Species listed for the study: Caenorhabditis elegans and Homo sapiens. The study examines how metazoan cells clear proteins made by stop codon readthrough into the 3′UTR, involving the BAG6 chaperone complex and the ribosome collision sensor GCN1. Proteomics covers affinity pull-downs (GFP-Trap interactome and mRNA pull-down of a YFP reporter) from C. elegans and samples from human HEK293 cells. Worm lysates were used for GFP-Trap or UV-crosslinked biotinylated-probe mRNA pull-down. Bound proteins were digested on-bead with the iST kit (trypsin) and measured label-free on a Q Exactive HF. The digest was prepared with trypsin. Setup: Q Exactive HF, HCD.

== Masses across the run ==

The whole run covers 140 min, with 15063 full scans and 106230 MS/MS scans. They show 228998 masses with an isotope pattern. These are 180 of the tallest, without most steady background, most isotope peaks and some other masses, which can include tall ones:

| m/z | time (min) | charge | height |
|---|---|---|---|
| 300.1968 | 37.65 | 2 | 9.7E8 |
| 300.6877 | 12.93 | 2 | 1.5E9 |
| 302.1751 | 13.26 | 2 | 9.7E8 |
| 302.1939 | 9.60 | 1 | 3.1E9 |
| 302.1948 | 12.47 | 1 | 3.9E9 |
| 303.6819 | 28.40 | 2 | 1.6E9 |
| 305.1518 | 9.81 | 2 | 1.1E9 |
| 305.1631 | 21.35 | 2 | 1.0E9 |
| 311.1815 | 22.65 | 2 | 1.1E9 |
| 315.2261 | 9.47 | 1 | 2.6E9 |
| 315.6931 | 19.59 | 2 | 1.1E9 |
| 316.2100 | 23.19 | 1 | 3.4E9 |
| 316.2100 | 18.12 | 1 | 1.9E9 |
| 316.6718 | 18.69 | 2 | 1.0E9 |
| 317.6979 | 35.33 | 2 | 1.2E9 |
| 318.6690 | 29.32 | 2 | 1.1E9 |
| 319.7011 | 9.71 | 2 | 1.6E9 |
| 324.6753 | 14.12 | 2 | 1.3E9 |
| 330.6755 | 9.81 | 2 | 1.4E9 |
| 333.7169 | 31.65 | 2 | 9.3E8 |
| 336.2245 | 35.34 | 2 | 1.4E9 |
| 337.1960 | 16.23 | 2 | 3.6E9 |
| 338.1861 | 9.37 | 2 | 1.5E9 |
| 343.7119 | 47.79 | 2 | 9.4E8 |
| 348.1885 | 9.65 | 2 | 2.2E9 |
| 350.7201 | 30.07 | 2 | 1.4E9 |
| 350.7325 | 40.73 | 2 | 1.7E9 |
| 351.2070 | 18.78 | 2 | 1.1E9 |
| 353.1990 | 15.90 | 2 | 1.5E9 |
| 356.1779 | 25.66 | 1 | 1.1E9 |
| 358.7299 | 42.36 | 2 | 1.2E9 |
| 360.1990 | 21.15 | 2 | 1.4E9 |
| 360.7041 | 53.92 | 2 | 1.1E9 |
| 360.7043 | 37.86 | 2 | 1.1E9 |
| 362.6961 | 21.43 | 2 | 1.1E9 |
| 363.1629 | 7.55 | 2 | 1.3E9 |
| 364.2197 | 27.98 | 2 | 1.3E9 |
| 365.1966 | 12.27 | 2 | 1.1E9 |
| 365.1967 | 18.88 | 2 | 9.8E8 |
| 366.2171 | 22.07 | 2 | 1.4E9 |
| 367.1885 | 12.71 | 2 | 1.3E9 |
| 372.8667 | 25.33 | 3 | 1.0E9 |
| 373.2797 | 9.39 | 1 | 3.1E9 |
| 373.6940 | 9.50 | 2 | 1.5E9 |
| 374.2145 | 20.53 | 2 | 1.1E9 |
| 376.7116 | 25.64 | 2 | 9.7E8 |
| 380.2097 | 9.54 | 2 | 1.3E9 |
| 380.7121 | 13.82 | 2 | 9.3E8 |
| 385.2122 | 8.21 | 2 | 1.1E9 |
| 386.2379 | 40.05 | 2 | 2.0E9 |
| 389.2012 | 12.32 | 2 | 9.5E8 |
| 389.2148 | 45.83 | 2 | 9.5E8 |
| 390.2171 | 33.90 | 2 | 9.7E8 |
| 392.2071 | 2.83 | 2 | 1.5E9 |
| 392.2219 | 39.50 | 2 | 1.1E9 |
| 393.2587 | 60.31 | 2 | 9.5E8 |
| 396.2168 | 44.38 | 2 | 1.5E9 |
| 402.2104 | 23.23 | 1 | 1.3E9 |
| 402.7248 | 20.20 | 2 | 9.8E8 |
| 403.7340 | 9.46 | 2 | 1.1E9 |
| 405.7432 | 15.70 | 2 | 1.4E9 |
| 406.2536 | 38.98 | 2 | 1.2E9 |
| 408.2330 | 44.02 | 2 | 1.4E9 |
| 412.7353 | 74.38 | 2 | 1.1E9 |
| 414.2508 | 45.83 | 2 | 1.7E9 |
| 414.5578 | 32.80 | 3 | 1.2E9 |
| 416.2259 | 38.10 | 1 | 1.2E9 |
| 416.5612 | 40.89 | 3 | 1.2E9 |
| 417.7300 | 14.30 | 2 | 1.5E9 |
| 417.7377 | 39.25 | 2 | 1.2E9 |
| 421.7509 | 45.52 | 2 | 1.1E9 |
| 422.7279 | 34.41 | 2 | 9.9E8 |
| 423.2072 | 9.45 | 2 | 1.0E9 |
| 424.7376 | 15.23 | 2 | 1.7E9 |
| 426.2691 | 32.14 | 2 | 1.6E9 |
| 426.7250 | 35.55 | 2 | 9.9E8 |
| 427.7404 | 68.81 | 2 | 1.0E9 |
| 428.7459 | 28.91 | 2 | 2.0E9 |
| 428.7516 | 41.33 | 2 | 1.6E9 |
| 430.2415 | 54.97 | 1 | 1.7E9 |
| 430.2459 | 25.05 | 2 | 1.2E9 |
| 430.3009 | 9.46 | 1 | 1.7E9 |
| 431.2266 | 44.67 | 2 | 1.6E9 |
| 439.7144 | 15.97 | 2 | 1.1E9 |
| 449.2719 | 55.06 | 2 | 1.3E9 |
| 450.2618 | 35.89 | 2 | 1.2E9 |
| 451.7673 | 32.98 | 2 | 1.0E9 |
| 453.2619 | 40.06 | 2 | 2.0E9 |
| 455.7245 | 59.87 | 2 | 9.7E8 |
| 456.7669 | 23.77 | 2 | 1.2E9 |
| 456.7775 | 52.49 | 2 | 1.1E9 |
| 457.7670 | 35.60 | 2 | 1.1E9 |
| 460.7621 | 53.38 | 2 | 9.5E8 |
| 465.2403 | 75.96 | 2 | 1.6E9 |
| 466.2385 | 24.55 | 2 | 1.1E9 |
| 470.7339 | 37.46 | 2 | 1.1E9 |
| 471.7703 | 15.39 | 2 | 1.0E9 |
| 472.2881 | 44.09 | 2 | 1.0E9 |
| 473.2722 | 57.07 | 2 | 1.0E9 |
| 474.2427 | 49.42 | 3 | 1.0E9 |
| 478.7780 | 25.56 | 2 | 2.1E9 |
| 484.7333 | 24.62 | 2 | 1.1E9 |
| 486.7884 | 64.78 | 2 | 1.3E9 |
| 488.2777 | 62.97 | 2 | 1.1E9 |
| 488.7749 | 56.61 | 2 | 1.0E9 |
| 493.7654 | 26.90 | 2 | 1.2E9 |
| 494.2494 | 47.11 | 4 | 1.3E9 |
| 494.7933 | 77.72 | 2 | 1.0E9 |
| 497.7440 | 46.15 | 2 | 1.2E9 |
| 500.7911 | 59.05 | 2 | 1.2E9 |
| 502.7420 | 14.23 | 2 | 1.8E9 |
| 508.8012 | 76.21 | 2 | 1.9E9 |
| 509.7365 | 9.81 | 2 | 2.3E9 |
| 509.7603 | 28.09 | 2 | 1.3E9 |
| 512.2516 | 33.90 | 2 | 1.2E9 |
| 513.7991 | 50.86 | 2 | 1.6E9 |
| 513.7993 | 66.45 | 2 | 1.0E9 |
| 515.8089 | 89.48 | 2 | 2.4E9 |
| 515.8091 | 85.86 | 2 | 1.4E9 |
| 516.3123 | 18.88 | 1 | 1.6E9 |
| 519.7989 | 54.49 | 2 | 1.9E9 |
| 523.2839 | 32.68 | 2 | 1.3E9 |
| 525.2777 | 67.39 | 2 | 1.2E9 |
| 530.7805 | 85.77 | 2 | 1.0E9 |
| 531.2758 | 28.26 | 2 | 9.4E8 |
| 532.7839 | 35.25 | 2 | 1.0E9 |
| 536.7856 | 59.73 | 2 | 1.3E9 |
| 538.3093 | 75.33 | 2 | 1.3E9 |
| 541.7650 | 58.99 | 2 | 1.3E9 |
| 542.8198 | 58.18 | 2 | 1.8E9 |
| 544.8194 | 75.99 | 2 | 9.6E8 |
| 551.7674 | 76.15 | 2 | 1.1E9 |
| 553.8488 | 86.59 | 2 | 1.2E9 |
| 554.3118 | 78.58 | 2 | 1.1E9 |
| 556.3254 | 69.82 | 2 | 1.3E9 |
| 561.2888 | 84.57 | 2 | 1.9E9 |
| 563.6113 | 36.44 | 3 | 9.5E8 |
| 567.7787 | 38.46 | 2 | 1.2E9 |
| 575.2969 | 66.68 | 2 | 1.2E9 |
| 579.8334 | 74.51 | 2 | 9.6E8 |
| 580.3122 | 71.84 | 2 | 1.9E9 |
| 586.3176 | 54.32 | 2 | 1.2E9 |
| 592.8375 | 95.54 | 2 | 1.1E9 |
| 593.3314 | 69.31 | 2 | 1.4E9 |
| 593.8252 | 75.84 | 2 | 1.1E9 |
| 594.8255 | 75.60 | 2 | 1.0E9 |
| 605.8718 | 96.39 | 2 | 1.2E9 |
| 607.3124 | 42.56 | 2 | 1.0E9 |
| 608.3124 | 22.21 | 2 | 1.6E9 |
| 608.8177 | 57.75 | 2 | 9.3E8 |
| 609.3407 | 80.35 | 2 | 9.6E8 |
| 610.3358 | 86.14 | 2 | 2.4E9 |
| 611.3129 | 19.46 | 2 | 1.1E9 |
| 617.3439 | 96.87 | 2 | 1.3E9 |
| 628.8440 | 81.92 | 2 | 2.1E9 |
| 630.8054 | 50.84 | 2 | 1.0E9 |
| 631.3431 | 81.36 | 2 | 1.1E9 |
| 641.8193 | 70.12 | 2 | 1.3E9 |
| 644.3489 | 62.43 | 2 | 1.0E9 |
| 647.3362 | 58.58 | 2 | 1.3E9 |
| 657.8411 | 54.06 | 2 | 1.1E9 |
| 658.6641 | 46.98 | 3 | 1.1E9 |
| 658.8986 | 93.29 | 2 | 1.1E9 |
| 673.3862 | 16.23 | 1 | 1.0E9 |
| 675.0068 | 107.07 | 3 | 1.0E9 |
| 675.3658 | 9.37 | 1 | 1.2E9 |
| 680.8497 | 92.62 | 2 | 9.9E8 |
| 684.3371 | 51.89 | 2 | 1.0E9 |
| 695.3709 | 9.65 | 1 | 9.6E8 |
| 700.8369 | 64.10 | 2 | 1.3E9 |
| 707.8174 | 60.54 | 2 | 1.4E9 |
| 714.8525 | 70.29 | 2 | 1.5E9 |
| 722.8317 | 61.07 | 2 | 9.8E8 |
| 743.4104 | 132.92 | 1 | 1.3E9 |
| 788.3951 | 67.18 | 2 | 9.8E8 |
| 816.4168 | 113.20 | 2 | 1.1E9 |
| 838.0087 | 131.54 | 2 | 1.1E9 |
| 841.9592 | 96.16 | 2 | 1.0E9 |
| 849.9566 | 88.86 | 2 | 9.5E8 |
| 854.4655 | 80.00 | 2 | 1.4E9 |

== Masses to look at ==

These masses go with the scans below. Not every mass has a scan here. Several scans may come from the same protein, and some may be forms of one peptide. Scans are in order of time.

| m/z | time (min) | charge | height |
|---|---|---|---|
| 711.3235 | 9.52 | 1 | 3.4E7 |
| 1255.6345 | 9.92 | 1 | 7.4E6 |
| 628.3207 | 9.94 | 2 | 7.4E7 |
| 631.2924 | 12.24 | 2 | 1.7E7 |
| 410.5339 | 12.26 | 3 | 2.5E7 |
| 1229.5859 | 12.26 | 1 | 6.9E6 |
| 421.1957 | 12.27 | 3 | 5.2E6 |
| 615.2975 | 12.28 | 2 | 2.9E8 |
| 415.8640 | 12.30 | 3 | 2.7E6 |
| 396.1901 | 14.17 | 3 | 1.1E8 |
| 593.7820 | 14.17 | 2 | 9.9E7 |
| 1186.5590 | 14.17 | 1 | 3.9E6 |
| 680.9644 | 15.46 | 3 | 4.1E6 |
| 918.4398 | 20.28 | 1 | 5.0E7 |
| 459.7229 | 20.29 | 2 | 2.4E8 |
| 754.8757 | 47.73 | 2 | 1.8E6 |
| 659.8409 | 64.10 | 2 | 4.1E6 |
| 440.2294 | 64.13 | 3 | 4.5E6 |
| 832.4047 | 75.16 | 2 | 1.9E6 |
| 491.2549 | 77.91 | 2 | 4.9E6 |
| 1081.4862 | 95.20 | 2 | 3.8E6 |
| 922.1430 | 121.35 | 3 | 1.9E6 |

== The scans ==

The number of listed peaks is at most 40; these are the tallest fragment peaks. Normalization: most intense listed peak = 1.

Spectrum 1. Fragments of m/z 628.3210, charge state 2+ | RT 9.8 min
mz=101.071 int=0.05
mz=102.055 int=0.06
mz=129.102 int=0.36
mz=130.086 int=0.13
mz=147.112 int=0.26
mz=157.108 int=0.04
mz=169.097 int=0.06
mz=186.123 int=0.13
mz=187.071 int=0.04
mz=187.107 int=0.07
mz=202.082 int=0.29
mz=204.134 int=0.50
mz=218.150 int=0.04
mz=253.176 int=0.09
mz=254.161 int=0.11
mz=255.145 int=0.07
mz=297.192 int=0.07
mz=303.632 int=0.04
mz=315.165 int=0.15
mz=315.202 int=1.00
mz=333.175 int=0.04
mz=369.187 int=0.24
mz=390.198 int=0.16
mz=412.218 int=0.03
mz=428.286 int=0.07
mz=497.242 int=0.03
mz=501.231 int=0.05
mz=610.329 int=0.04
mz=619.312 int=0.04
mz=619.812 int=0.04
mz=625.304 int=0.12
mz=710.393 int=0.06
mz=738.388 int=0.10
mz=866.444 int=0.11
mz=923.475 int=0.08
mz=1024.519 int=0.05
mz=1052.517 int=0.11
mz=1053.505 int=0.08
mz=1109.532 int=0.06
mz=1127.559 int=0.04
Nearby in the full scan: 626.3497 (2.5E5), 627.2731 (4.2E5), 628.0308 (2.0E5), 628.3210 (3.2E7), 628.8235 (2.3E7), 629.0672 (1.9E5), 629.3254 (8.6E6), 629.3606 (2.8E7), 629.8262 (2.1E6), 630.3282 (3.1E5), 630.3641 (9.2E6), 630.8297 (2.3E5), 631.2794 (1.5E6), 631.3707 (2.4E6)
Leading candidate: RPDQQLQGEGK
How sure: 99%
Fragment matches: 101.071 -> immonium Q; 102.055 -> immonium E; 129.102 -> y1-H2O; 130.086 -> y1-NH3; 147.112 -> y1; 186.123 -> y2-H2O; 187.071 -> GE internal; 187.107 -> y2-NH3; 204.134 -> y2; 254.161 -> b2; 315.165 -> y3-H2O; 333.175 -> y3; 369.187 -> b3; 390.198 -> y4; 497.242 -> b4; 501.231 -> y5-NH3; 619.312 -> prec-H2O++; 619.812 -> prec-NH3++; 625.304 -> b5; 710.393 -> a6; 738.388 -> b6; 866.444 -> b7; 923.475 -> b8; 1024.519 -> a9; 1052.517 -> b9; 1109.532 -> b10

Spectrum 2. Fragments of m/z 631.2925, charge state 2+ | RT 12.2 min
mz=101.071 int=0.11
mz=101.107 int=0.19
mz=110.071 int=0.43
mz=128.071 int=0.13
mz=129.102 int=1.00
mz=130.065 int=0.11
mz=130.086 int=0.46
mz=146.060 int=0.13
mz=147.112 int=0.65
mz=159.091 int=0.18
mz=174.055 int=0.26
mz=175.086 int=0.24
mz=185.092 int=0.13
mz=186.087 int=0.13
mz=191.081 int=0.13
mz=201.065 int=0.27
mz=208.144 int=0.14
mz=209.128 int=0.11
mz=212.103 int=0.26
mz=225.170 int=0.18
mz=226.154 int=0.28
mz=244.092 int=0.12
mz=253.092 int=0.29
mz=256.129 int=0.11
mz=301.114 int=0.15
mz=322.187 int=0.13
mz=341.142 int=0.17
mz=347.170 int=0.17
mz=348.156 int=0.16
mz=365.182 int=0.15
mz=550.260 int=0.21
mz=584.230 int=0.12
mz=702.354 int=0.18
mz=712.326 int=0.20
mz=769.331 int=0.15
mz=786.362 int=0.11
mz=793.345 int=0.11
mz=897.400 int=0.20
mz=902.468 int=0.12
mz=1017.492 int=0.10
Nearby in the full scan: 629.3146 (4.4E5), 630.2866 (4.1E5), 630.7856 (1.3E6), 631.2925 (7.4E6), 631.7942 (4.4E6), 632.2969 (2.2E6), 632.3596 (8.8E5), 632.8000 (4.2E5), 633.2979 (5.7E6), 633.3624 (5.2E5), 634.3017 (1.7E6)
Leading candidate: KPNEGADGQW[Dioxidation]K
How sure: 90%
Fragment matches: 101.071 -> immonium Q; 101.107 -> a1; 129.102 -> y1-H2O; 130.086 -> y1-NH3; 147.112 -> y1; 159.091 -> immonium W; 208.144 -> b2-H2O; 209.128 -> b2-NH3; 226.154 -> b2; 244.092 -> GAD internal; 301.114 -> NEG internal; 322.187 -> b3-H2O; 341.142 -> PNE internal; 347.170 -> y2-H2O; 348.156 -> y2-NH3; 365.182 -> y2; 550.260 -> y4; 584.230 -> PNEGAD internal; 712.326 -> b7; 793.345 -> y7; 897.400 -> b9

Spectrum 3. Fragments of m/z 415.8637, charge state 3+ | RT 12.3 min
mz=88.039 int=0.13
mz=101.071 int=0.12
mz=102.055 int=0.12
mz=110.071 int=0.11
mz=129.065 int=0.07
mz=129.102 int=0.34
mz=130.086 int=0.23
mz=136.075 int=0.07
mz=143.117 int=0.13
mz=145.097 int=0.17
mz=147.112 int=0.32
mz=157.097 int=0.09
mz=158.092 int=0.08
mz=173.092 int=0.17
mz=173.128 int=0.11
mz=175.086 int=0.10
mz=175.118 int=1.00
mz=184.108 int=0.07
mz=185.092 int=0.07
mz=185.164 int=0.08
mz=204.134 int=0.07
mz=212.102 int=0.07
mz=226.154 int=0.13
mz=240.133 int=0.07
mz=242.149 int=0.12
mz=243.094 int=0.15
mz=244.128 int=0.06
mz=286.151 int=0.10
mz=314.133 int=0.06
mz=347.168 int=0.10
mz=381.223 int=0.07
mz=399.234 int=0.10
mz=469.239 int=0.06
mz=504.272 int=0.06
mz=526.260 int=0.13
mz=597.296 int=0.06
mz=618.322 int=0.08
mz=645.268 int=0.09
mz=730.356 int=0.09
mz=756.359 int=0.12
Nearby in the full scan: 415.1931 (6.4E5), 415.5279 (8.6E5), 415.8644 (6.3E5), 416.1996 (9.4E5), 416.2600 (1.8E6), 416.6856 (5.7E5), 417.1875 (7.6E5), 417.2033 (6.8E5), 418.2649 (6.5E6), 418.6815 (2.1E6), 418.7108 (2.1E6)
Leading candidate: KPNEGADGQW[Oxidation]K
How sure: 70%
Runners-up: none of these - 30%
Fragment matches: 88.039 -> immonium D; 101.071 -> immonium Q; 102.055 -> immonium E; 129.102 -> y1-H2O; 130.086 -> y1-NH3; 147.112 -> y1; 226.154 -> b2; 469.239 -> b4; 526.260 -> b5; 597.296 -> b6

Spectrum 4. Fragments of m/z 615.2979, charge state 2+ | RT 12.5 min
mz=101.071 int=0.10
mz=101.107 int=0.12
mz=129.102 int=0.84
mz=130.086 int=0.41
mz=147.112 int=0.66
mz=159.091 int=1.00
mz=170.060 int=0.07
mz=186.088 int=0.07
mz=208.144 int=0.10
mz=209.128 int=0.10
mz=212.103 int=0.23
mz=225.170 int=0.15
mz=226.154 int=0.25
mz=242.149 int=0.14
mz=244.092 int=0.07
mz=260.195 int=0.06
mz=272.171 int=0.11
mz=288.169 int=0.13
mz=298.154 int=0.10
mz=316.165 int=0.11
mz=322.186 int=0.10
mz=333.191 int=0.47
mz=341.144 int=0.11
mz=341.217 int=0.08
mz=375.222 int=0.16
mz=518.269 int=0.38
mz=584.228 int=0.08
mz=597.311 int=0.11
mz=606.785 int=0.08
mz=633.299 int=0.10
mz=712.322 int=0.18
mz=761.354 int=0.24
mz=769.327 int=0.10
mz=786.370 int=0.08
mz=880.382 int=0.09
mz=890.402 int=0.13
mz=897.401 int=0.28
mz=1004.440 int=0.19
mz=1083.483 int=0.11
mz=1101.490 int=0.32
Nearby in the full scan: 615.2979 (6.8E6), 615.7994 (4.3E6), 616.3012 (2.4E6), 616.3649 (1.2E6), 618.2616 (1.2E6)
Relative to scan 2, the neutral mass is about 31.99 Da lighter. The peaks in common include that scan's b2, b7, b9 and y1. Shifted by that mass: scan 2's y2 to 333.191, y4 to 518.269, y7 to 761.354.
Leading candidate: KPNEGADGQWK
How sure: 99%
Fragment matches: 101.071 -> immonium Q; 101.107 -> a1; 129.102 -> y1-H2O; 130.086 -> y1-NH3; 147.112 -> y1; 159.091 -> immonium W; 186.088 -> GQ internal; 208.144 -> b2-H2O; 209.128 -> b2-NH3; 212.103 -> PN internal; 226.154 -> b2; 244.092 -> NE internal; 316.165 -> y2-NH3; 322.186 -> b3-H2O; 333.191 -> y2; 341.144 -> PNE internal; 518.269 -> y4; 584.228 -> PNEGAD internal; 606.785 -> prec-NH3++; 633.299 -> y5; 712.322 -> b7; 761.354 -> y7; 880.382 -> b9-NH3; 890.402 -> y8; 897.401 -> b9; 1004.440 -> y9; 1083.483 -> b10; 1101.490 -> y10

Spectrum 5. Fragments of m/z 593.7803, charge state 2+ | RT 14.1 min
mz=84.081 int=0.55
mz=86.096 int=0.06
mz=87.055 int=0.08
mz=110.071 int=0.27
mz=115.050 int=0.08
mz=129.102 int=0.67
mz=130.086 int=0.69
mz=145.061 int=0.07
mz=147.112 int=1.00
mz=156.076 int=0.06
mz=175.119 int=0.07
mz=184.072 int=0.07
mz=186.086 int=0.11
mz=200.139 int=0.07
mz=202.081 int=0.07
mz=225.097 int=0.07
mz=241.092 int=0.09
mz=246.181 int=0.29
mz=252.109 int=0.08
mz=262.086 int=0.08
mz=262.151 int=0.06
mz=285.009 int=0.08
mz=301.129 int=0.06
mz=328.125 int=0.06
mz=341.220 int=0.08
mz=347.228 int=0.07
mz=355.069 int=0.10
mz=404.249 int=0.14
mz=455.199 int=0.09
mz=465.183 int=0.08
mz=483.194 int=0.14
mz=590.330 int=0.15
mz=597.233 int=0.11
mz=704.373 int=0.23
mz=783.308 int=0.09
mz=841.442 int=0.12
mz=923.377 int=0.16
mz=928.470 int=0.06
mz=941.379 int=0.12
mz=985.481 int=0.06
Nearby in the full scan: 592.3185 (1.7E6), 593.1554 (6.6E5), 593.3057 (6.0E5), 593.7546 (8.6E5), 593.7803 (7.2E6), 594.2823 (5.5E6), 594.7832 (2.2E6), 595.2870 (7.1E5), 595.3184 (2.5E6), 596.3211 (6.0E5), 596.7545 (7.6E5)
Leading candidate: GGSGSHNWGTVK
How sure: 99%
Fragment matches: 84.081 -> immonium K-NH3; 87.055 -> a2; 110.071 -> immonium H; 115.050 -> b2; 129.102 -> y1-H2O; 130.086 -> y1-NH3; 145.061 -> GS internal; 147.112 -> y1; 184.072 -> b3-H2O; 202.081 -> b3; 225.097 -> SH internal; 241.092 -> b4-H2O; 246.181 -> y2; 252.109 -> HN internal; 301.129 -> NW internal; 328.125 -> b5-H2O; 347.228 -> y3; 404.249 -> y4; 455.199 -> a6; 465.183 -> b6-H2O; 483.194 -> b6; 590.330 -> y5; 597.233 -> b7; 704.373 -> y6; 783.308 -> b8; 841.442 -> y7; 923.377 -> b10-H2O; 928.470 -> y8; 941.379 -> b10; 985.481 -> y9

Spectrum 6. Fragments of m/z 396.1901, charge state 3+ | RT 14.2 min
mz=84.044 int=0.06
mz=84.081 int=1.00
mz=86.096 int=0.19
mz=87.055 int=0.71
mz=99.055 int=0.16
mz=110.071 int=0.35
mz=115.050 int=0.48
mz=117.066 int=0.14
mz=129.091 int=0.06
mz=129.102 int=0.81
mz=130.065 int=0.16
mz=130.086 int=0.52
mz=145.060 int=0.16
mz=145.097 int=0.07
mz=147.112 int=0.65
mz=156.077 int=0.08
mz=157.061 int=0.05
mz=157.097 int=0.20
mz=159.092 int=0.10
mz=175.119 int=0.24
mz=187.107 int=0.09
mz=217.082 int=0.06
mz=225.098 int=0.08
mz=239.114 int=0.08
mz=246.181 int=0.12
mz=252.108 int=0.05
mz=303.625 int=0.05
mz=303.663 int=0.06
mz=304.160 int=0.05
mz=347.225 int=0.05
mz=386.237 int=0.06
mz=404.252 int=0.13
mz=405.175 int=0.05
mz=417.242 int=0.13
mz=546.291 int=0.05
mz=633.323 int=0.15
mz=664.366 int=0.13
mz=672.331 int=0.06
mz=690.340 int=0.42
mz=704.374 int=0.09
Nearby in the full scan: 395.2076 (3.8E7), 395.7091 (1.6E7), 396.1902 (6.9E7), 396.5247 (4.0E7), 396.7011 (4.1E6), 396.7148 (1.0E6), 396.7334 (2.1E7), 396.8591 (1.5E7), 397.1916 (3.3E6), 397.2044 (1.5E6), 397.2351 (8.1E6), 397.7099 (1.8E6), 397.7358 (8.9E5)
The same neutral mass as scan 5, in a different charge state and at about the same time. Recurring here: that scan's b2, y1, y2, y3, y4 and y6.
Leading candidate: GGSGSHNWGTVK
How sure: 99%
Fragment matches: 84.081 -> immonium K-NH3; 87.055 -> a2; 110.071 -> immonium H; 115.050 -> b2; 117.066 -> GS-CO internal; 129.102 -> y1-H2O; 130.086 -> y1-NH3; 145.060 -> GS internal; 147.112 -> y1; 159.092 -> immonium W; 225.098 -> SH internal; 246.181 -> y2; 252.108 -> HN internal; 347.225 -> y3; 386.237 -> y4-H2O; 404.252 -> y4; 704.374 -> y6

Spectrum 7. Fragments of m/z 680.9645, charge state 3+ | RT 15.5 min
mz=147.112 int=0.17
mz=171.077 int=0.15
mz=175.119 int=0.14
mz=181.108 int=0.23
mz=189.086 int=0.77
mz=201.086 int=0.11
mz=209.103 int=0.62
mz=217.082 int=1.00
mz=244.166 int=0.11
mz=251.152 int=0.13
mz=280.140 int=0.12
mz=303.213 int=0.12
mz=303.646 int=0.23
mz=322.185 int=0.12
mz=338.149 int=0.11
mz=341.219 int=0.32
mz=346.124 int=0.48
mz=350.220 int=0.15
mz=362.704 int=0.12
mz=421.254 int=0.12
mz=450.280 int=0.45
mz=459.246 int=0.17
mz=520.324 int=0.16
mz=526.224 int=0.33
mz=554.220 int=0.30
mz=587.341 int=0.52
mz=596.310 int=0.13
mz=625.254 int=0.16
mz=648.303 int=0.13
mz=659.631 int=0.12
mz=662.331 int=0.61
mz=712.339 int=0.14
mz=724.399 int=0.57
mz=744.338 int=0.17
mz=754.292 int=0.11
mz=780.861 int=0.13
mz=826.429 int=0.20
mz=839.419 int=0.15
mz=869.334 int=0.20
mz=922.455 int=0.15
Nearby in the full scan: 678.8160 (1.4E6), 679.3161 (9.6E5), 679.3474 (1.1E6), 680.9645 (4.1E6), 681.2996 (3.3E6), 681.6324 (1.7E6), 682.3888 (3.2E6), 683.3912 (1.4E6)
Leading candidate: SEEAHAEDSVM[Oxidation]DHHFRK
How sure: 99%
Fragment matches: 147.112 -> y1; 181.108 -> AH-CO internal; 189.086 -> a2; 201.086 -> EA internal; 209.103 -> AH internal; 217.082 -> b2; 280.140 -> AHA internal; 303.213 -> y2; 346.124 -> b3; 362.704 -> y5++; 450.280 -> y3; 526.224 -> a5; 554.220 -> b5; 587.341 -> y4; 625.254 -> b6; 659.631 -> prec-CH4SO+++; 712.339 -> y12-CH4SO++; 724.399 -> y5; 744.338 -> y12++; 754.292 -> b7; 839.419 -> y6; 869.334 -> b8

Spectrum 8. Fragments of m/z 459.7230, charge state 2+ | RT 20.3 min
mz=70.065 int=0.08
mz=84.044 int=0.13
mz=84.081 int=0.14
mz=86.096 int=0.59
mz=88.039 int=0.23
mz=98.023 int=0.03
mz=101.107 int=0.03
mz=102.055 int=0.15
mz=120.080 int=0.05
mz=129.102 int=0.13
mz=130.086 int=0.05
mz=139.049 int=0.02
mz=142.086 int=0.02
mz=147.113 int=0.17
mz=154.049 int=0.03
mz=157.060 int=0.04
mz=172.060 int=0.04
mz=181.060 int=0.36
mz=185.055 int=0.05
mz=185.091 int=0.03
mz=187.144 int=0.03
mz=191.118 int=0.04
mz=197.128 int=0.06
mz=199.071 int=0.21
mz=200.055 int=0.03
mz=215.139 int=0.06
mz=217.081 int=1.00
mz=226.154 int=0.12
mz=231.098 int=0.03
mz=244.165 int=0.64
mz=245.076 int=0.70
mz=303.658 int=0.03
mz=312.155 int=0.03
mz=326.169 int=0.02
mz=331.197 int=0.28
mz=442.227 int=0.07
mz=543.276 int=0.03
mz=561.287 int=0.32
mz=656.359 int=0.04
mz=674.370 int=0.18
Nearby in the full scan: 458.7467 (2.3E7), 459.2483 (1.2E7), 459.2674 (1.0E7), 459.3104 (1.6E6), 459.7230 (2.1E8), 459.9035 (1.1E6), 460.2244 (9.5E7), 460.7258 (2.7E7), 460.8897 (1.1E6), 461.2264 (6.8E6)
Leading candidate: DELTESPK
How sure: 99%
Fragment matches: 70.065 -> immonium P; 84.044 -> immonium E-H2O; 84.081 -> immonium K-NH3; 86.096 -> immonium L/I; 88.039 -> a1; 101.107 -> immonium K; 102.055 -> immonium E; 129.102 -> y1-H2O; 130.086 -> y1-NH3; 147.113 -> y1; 185.091 -> SP internal; 187.144 -> LT-CO internal; 197.128 -> LT-H2O internal; 215.139 -> LT internal; 217.081 -> a2; 226.154 -> y2-H2O; 231.098 -> TE internal; 244.165 -> y2; 245.076 -> b2; 331.197 -> y3; 442.227 -> y4-H2O; 543.276 -> y5-H2O; 561.287 -> y5; 656.359 -> y6-H2O; 674.370 -> y6

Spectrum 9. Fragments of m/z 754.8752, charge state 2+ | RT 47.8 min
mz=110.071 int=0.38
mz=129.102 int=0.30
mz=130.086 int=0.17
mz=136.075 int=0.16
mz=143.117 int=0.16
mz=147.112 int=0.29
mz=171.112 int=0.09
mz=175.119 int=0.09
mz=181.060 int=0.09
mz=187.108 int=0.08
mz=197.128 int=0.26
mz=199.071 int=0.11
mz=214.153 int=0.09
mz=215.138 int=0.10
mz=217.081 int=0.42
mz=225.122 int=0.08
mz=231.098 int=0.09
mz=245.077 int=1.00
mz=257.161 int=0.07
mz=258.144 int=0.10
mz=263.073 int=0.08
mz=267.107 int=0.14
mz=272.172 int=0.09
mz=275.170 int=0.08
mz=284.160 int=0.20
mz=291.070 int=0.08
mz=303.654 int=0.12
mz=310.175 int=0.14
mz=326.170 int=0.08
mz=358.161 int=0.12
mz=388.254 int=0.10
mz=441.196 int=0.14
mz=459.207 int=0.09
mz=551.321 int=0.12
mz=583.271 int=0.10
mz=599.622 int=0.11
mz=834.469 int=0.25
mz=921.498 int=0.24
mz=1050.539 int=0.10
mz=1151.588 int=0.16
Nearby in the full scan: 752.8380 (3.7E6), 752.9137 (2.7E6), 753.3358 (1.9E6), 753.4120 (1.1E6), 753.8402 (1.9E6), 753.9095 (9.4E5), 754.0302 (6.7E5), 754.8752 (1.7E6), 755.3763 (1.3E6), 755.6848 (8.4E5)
Relative to scan 8, the neutral mass is about 590.30 Da heavier. Recurring here: scan 8's b2 and y1. Moved by the same mass: that scan's y2 to 834.469 (y6 here), y3 to 921.498 (y7 here), y5 to 1151.588 (y9 here).
Leading candidate: DELTESPK[Carboxymethyl]YIQK
How sure: 75%
Runners-up: none of these - 25%
Fragment matches: 129.102 -> y1-H2O; 130.086 -> y1-NH3; 136.075 -> immonium Y; 147.112 -> y1; 197.128 -> LT-H2O internal; 215.138 -> LT internal; 217.081 -> a2; 231.098 -> TE internal; 245.077 -> b2; 257.161 -> y2-H2O; 258.144 -> y2-NH3; 275.170 -> y2; 284.160 -> PK[Carboxymethyl] internal; 358.161 -> b3; 388.254 -> y3; 441.196 -> b4-H2O; 459.207 -> b4; 551.321 -> y4; 834.469 -> y6; 921.498 -> y7; 1050.539 -> y8; 1151.588 -> y9

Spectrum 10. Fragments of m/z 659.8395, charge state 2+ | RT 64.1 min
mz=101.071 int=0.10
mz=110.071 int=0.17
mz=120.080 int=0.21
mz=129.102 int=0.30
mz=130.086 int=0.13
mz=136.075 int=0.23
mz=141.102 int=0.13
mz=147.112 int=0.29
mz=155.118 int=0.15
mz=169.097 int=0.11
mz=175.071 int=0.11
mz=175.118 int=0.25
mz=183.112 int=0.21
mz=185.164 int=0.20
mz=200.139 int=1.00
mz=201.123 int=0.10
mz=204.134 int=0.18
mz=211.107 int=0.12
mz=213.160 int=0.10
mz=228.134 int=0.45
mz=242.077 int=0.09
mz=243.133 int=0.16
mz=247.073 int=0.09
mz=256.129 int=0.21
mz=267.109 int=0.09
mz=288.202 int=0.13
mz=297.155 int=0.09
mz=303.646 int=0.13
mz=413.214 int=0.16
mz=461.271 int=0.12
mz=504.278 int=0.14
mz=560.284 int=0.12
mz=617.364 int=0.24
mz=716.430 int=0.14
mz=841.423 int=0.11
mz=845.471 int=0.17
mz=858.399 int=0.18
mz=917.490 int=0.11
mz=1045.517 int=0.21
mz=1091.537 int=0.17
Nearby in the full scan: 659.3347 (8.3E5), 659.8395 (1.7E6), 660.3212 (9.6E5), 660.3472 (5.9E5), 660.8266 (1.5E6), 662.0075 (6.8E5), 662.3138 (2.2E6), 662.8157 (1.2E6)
Leading candidate: NLSSPFIFHEK
How sure: 99%
Fragment matches: 110.071 -> immonium H; 120.080 -> immonium F; 129.102 -> y1-H2O; 130.086 -> y1-NH3; 147.112 -> y1; 175.071 -> SS internal; 183.112 -> LS-H2O internal; 200.139 -> a2; 201.123 -> LS internal; 211.107 -> b2-NH3; 228.134 -> b2; 267.109 -> HE internal; 297.155 -> b3-H2O; 413.214 -> y3; 560.284 -> y4; 917.490 -> y7; 1091.537 -> y9

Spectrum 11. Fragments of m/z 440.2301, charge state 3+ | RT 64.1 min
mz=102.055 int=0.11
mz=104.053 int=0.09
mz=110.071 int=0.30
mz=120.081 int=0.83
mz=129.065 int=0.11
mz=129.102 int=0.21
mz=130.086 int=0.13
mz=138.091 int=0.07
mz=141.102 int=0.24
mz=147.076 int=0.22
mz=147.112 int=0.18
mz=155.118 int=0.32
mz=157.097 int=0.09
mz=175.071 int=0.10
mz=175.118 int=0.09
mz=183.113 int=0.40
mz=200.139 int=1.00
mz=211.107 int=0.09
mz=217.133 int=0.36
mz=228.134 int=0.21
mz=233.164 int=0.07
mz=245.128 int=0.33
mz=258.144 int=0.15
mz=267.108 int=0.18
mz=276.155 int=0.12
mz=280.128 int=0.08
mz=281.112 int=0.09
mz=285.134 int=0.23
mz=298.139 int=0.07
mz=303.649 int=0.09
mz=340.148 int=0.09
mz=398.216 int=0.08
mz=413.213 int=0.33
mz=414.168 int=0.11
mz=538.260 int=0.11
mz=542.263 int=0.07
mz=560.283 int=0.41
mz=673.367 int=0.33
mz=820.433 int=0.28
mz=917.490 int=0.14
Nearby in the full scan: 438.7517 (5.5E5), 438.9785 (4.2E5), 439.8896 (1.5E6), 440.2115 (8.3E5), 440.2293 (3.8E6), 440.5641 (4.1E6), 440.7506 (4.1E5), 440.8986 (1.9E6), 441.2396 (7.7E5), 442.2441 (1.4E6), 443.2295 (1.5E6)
Same neutral mass as scan 10, in a different charge state and at about the same time. Recurring here: that scan's b2, y1, y3, y4 and y7.
Leading candidate: NLSSPFIFHEK
How sure: 99%
Fragment matches: 102.055 -> immonium E; 110.071 -> immonium H; 120.081 -> immonium F; 129.102 -> y1-H2O; 130.086 -> y1-NH3; 147.076 -> SS-CO internal; 147.112 -> y1; 175.071 -> SS internal; 200.139 -> a2; 211.107 -> b2-NH3; 217.133 -> PF-CO internal; 228.134 -> b2; 245.128 -> PF internal; 258.144 -> y2-H2O; 267.108 -> HE internal; 276.155 -> y2; 285.134 -> FH internal; 298.139 -> b3-NH3; 398.216 -> IFH internal; 413.213 -> y3; 560.283 -> y4; 673.367 -> y5; 820.433 -> y6; 917.490 -> y7

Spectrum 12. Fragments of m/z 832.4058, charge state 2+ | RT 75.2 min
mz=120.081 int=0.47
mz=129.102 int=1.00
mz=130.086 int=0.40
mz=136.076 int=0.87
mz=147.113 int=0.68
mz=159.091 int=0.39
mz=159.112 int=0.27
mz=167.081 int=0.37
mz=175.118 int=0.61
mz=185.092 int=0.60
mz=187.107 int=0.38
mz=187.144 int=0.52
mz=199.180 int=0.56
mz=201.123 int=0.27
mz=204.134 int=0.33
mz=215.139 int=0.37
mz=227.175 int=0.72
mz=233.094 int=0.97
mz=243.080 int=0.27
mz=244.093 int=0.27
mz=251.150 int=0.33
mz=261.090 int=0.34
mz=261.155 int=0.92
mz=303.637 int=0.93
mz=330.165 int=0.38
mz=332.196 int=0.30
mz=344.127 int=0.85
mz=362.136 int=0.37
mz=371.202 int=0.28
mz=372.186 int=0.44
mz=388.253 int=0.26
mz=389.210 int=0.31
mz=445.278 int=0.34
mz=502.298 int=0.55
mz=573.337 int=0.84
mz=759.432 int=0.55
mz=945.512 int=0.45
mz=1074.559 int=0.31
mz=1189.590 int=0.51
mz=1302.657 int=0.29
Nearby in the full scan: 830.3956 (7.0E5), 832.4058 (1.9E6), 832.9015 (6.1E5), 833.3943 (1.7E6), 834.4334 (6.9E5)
Leading candidate: EMTLDEWK[Carboxymethyl]AIQNK
How sure: 75%
Runners-up: none of these - 25%
Fragment matches: 129.102 -> y1-H2O; 130.086 -> y1-NH3; 147.113 -> y1; 159.091 -> immonium W; 187.144 -> TL-CO internal; 215.139 -> TL internal; 233.094 -> a2; 243.080 -> b2-H2O; 261.090 -> b2; 261.155 -> y2; 330.165 -> TLD internal; 344.127 -> b3-H2O; 362.136 -> b3; 371.202 -> y3-H2O; 372.186 -> y3-NH3; 389.210 -> y3; 502.298 -> y4; 573.337 -> y5; 759.432 -> y6; 945.512 -> y7; 1074.559 -> y8; 1189.590 -> y9; 1302.657 -> y10

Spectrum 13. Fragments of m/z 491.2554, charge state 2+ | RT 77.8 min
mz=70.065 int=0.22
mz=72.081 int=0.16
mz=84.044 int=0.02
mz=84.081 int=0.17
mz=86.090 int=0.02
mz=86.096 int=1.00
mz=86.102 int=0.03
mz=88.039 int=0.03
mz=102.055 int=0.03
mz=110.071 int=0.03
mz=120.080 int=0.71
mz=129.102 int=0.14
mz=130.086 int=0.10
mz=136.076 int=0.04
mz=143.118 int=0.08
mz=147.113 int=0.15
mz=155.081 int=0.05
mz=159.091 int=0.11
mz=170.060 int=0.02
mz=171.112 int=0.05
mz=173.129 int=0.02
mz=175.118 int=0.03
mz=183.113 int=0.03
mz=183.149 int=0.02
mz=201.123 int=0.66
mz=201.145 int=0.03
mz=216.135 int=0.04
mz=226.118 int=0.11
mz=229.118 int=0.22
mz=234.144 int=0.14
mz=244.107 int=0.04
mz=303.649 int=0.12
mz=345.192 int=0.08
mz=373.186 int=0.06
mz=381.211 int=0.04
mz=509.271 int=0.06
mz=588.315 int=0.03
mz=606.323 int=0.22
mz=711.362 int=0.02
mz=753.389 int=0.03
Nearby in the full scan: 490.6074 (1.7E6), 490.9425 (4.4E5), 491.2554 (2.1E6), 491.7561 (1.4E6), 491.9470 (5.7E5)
Leading candidate: DLFPGAFSK
How sure: 99%
Fragment matches: 70.065 -> immonium P; 84.081 -> immonium K-NH3; 86.096 -> immonium L/I; 88.039 -> a1; 120.080 -> immonium F; 129.102 -> y1-H2O; 130.086 -> y1-NH3; 147.113 -> y1; 155.081 -> PG internal; 201.123 -> a2; 216.135 -> y2-H2O; 226.118 -> PGA internal; 229.118 -> b2; 234.144 -> y2; 373.186 -> FPGA internal; 381.211 -> y3; 509.271 -> y5; 588.315 -> y6-H2O; 606.323 -> y6; 753.389 -> y7

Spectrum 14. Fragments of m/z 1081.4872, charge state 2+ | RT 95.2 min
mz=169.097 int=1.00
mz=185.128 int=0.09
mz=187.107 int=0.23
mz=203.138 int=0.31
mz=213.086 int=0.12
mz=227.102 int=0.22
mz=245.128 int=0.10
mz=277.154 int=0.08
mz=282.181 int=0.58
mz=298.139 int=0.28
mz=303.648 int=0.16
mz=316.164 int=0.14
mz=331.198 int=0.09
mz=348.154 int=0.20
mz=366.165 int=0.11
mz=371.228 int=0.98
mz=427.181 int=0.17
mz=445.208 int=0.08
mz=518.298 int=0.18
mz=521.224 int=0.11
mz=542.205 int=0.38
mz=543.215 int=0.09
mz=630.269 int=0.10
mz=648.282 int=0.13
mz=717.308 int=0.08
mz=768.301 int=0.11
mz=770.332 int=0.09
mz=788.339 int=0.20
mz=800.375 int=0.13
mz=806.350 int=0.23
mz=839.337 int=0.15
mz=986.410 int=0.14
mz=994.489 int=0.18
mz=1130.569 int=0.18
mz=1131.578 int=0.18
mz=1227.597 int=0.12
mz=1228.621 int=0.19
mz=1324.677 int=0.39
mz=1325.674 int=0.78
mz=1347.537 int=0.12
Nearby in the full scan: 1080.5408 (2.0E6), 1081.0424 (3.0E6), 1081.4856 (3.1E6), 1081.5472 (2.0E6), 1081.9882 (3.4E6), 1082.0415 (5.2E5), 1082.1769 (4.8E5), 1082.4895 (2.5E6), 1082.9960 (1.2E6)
Leading candidate: TDK[Carboxymethyl]SSASAPDVDDPEAFPALA
How sure: 35%
Runners-up: none of these - 65%
Fragment matches: 185.128 -> y2-H2O; 203.138 -> y2; 282.181 -> PAL internal; 298.139 -> PEA internal; 316.164 -> AFP internal; 348.154 -> EAF internal; 371.228 -> y4; 427.181 -> PDVD internal; 445.208 -> PEAF internal; 518.298 -> y5; 542.205 -> PDVDD internal; 630.269 -> b6-H2O; 648.282 -> b6; 717.308 -> b7-H2O; 788.339 -> b8-H2O; 806.350 -> b8

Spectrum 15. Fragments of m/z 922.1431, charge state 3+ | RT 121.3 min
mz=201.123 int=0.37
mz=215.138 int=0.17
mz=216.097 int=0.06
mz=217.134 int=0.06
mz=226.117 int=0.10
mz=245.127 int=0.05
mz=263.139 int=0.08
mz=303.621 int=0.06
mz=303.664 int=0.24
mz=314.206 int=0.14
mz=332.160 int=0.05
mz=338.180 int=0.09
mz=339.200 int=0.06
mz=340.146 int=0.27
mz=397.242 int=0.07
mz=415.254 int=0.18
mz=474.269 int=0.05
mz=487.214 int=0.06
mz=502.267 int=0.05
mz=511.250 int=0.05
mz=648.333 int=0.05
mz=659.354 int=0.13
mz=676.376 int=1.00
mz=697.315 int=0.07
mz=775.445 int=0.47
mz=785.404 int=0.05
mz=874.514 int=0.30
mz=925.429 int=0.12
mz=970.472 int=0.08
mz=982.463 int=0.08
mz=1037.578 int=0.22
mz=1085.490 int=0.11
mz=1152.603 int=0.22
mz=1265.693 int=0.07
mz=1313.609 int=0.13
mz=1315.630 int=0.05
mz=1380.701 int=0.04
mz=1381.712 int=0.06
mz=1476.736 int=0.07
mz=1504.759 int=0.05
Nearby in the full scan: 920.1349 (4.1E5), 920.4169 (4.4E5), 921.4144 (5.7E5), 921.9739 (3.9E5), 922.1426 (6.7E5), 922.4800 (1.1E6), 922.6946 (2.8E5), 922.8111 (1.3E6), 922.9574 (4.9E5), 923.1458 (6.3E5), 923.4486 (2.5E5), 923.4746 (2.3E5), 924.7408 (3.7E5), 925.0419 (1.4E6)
Leading candidate: TVLTPFSGPPTSQADLDYVVPQIYR
How sure: 90%
Fragment matches: 201.123 -> b2; 215.138 -> LT internal; 216.097 -> SQ internal; 217.134 -> PF-CO internal; 226.117 -> PQ internal; 245.127 -> PF internal; 263.139 -> YV internal; 314.206 -> b3; 332.160 -> PFS internal; 338.180 -> y2; 339.200 -> PQI internal; 397.242 -> b4-H2O; 415.254 -> b4; 502.267 -> PQIY internal; 511.250 -> PPTSQ internal; 659.354 -> y5-NH3; 676.376 -> y5; 775.445 -> y6; 874.514 -> y7; 1037.578 -> y8; 1152.603 -> y9; 1265.693 -> y10; 1380.701 -> y11; 1381.712 -> y11 isotope

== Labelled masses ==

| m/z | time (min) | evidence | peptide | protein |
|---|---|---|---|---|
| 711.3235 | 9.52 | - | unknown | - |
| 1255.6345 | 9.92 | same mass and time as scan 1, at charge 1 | RPDQQLQGEGK | SERBP1 |
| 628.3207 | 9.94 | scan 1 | RPDQQLQGEGK | SERBP1 |
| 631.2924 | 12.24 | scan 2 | KPNEGADGQW[Dioxidation]K | SERBP1 |
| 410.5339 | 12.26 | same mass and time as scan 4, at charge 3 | KPNEGADGQWK | SERBP1 |
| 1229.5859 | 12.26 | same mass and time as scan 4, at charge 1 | KPNEGADGQWK | SERBP1 |
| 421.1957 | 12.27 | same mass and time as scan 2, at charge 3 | KPNEGADGQW[Dioxidation]K | SERBP1 |
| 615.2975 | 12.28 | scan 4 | KPNEGADGQWK | SERBP1 |
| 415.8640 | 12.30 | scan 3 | KPNEGADGQW[Oxidation]K (uncertain) | SERBP1, if the peptide is right |
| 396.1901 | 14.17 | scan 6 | GGSGSHNWGTVK | SERBP1 |
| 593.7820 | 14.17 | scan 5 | GGSGSHNWGTVK | SERBP1 |
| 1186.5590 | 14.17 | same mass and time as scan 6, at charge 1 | GGSGSHNWGTVK | SERBP1 |
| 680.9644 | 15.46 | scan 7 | SEEAHAEDSVM[Oxidation]DHHFRK | SERBP1 |
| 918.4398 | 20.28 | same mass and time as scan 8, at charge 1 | DELTESPK | SERBP1 |
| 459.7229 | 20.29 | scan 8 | DELTESPK | SERBP1 |
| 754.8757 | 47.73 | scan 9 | DELTESPK[Carboxymethyl]YIQK (uncertain) | SERBP1, if the peptide is right |
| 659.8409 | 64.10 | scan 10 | NLSSPFIFHEK | SLC7A2 |
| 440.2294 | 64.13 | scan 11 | NLSSPFIFHEK | SLC7A2 |
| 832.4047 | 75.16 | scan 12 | EMTLDEWK[Carboxymethyl]AIQNK (uncertain) | SERBP1, if the peptide is right |
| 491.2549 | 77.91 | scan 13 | DLFPGAFSK | PIGO |
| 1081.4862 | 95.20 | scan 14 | TDK[Carboxymethyl]SSASAPDVDDPEAFPALA (only a guess) | SERBP1, if the peptide is right |
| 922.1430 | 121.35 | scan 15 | TVLTPFSGPPTSQADLDYVVPQIYR | PIGO |

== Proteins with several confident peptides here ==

- Scans 1, 2, 4, 5, 6, 7 and 8: 5 peptides of SERPINE1 mRNA-binding protein 1 (SERBP1, Q8NC51, Homo sapiens). These scans cover residues 112-122, 217-236, 310-320 and 330-346 of its 408 residues. Scans 3, 9, 12 and 14 may belong here too.
- Scans 13 and 15: 2 peptides of GPI ethanolamine phosphate transferase 3, catalytic subunit (PIGO, Q8TEQ8, Homo sapiens). These scans cover residues 184-192 and 778-802 of its 1089 residues.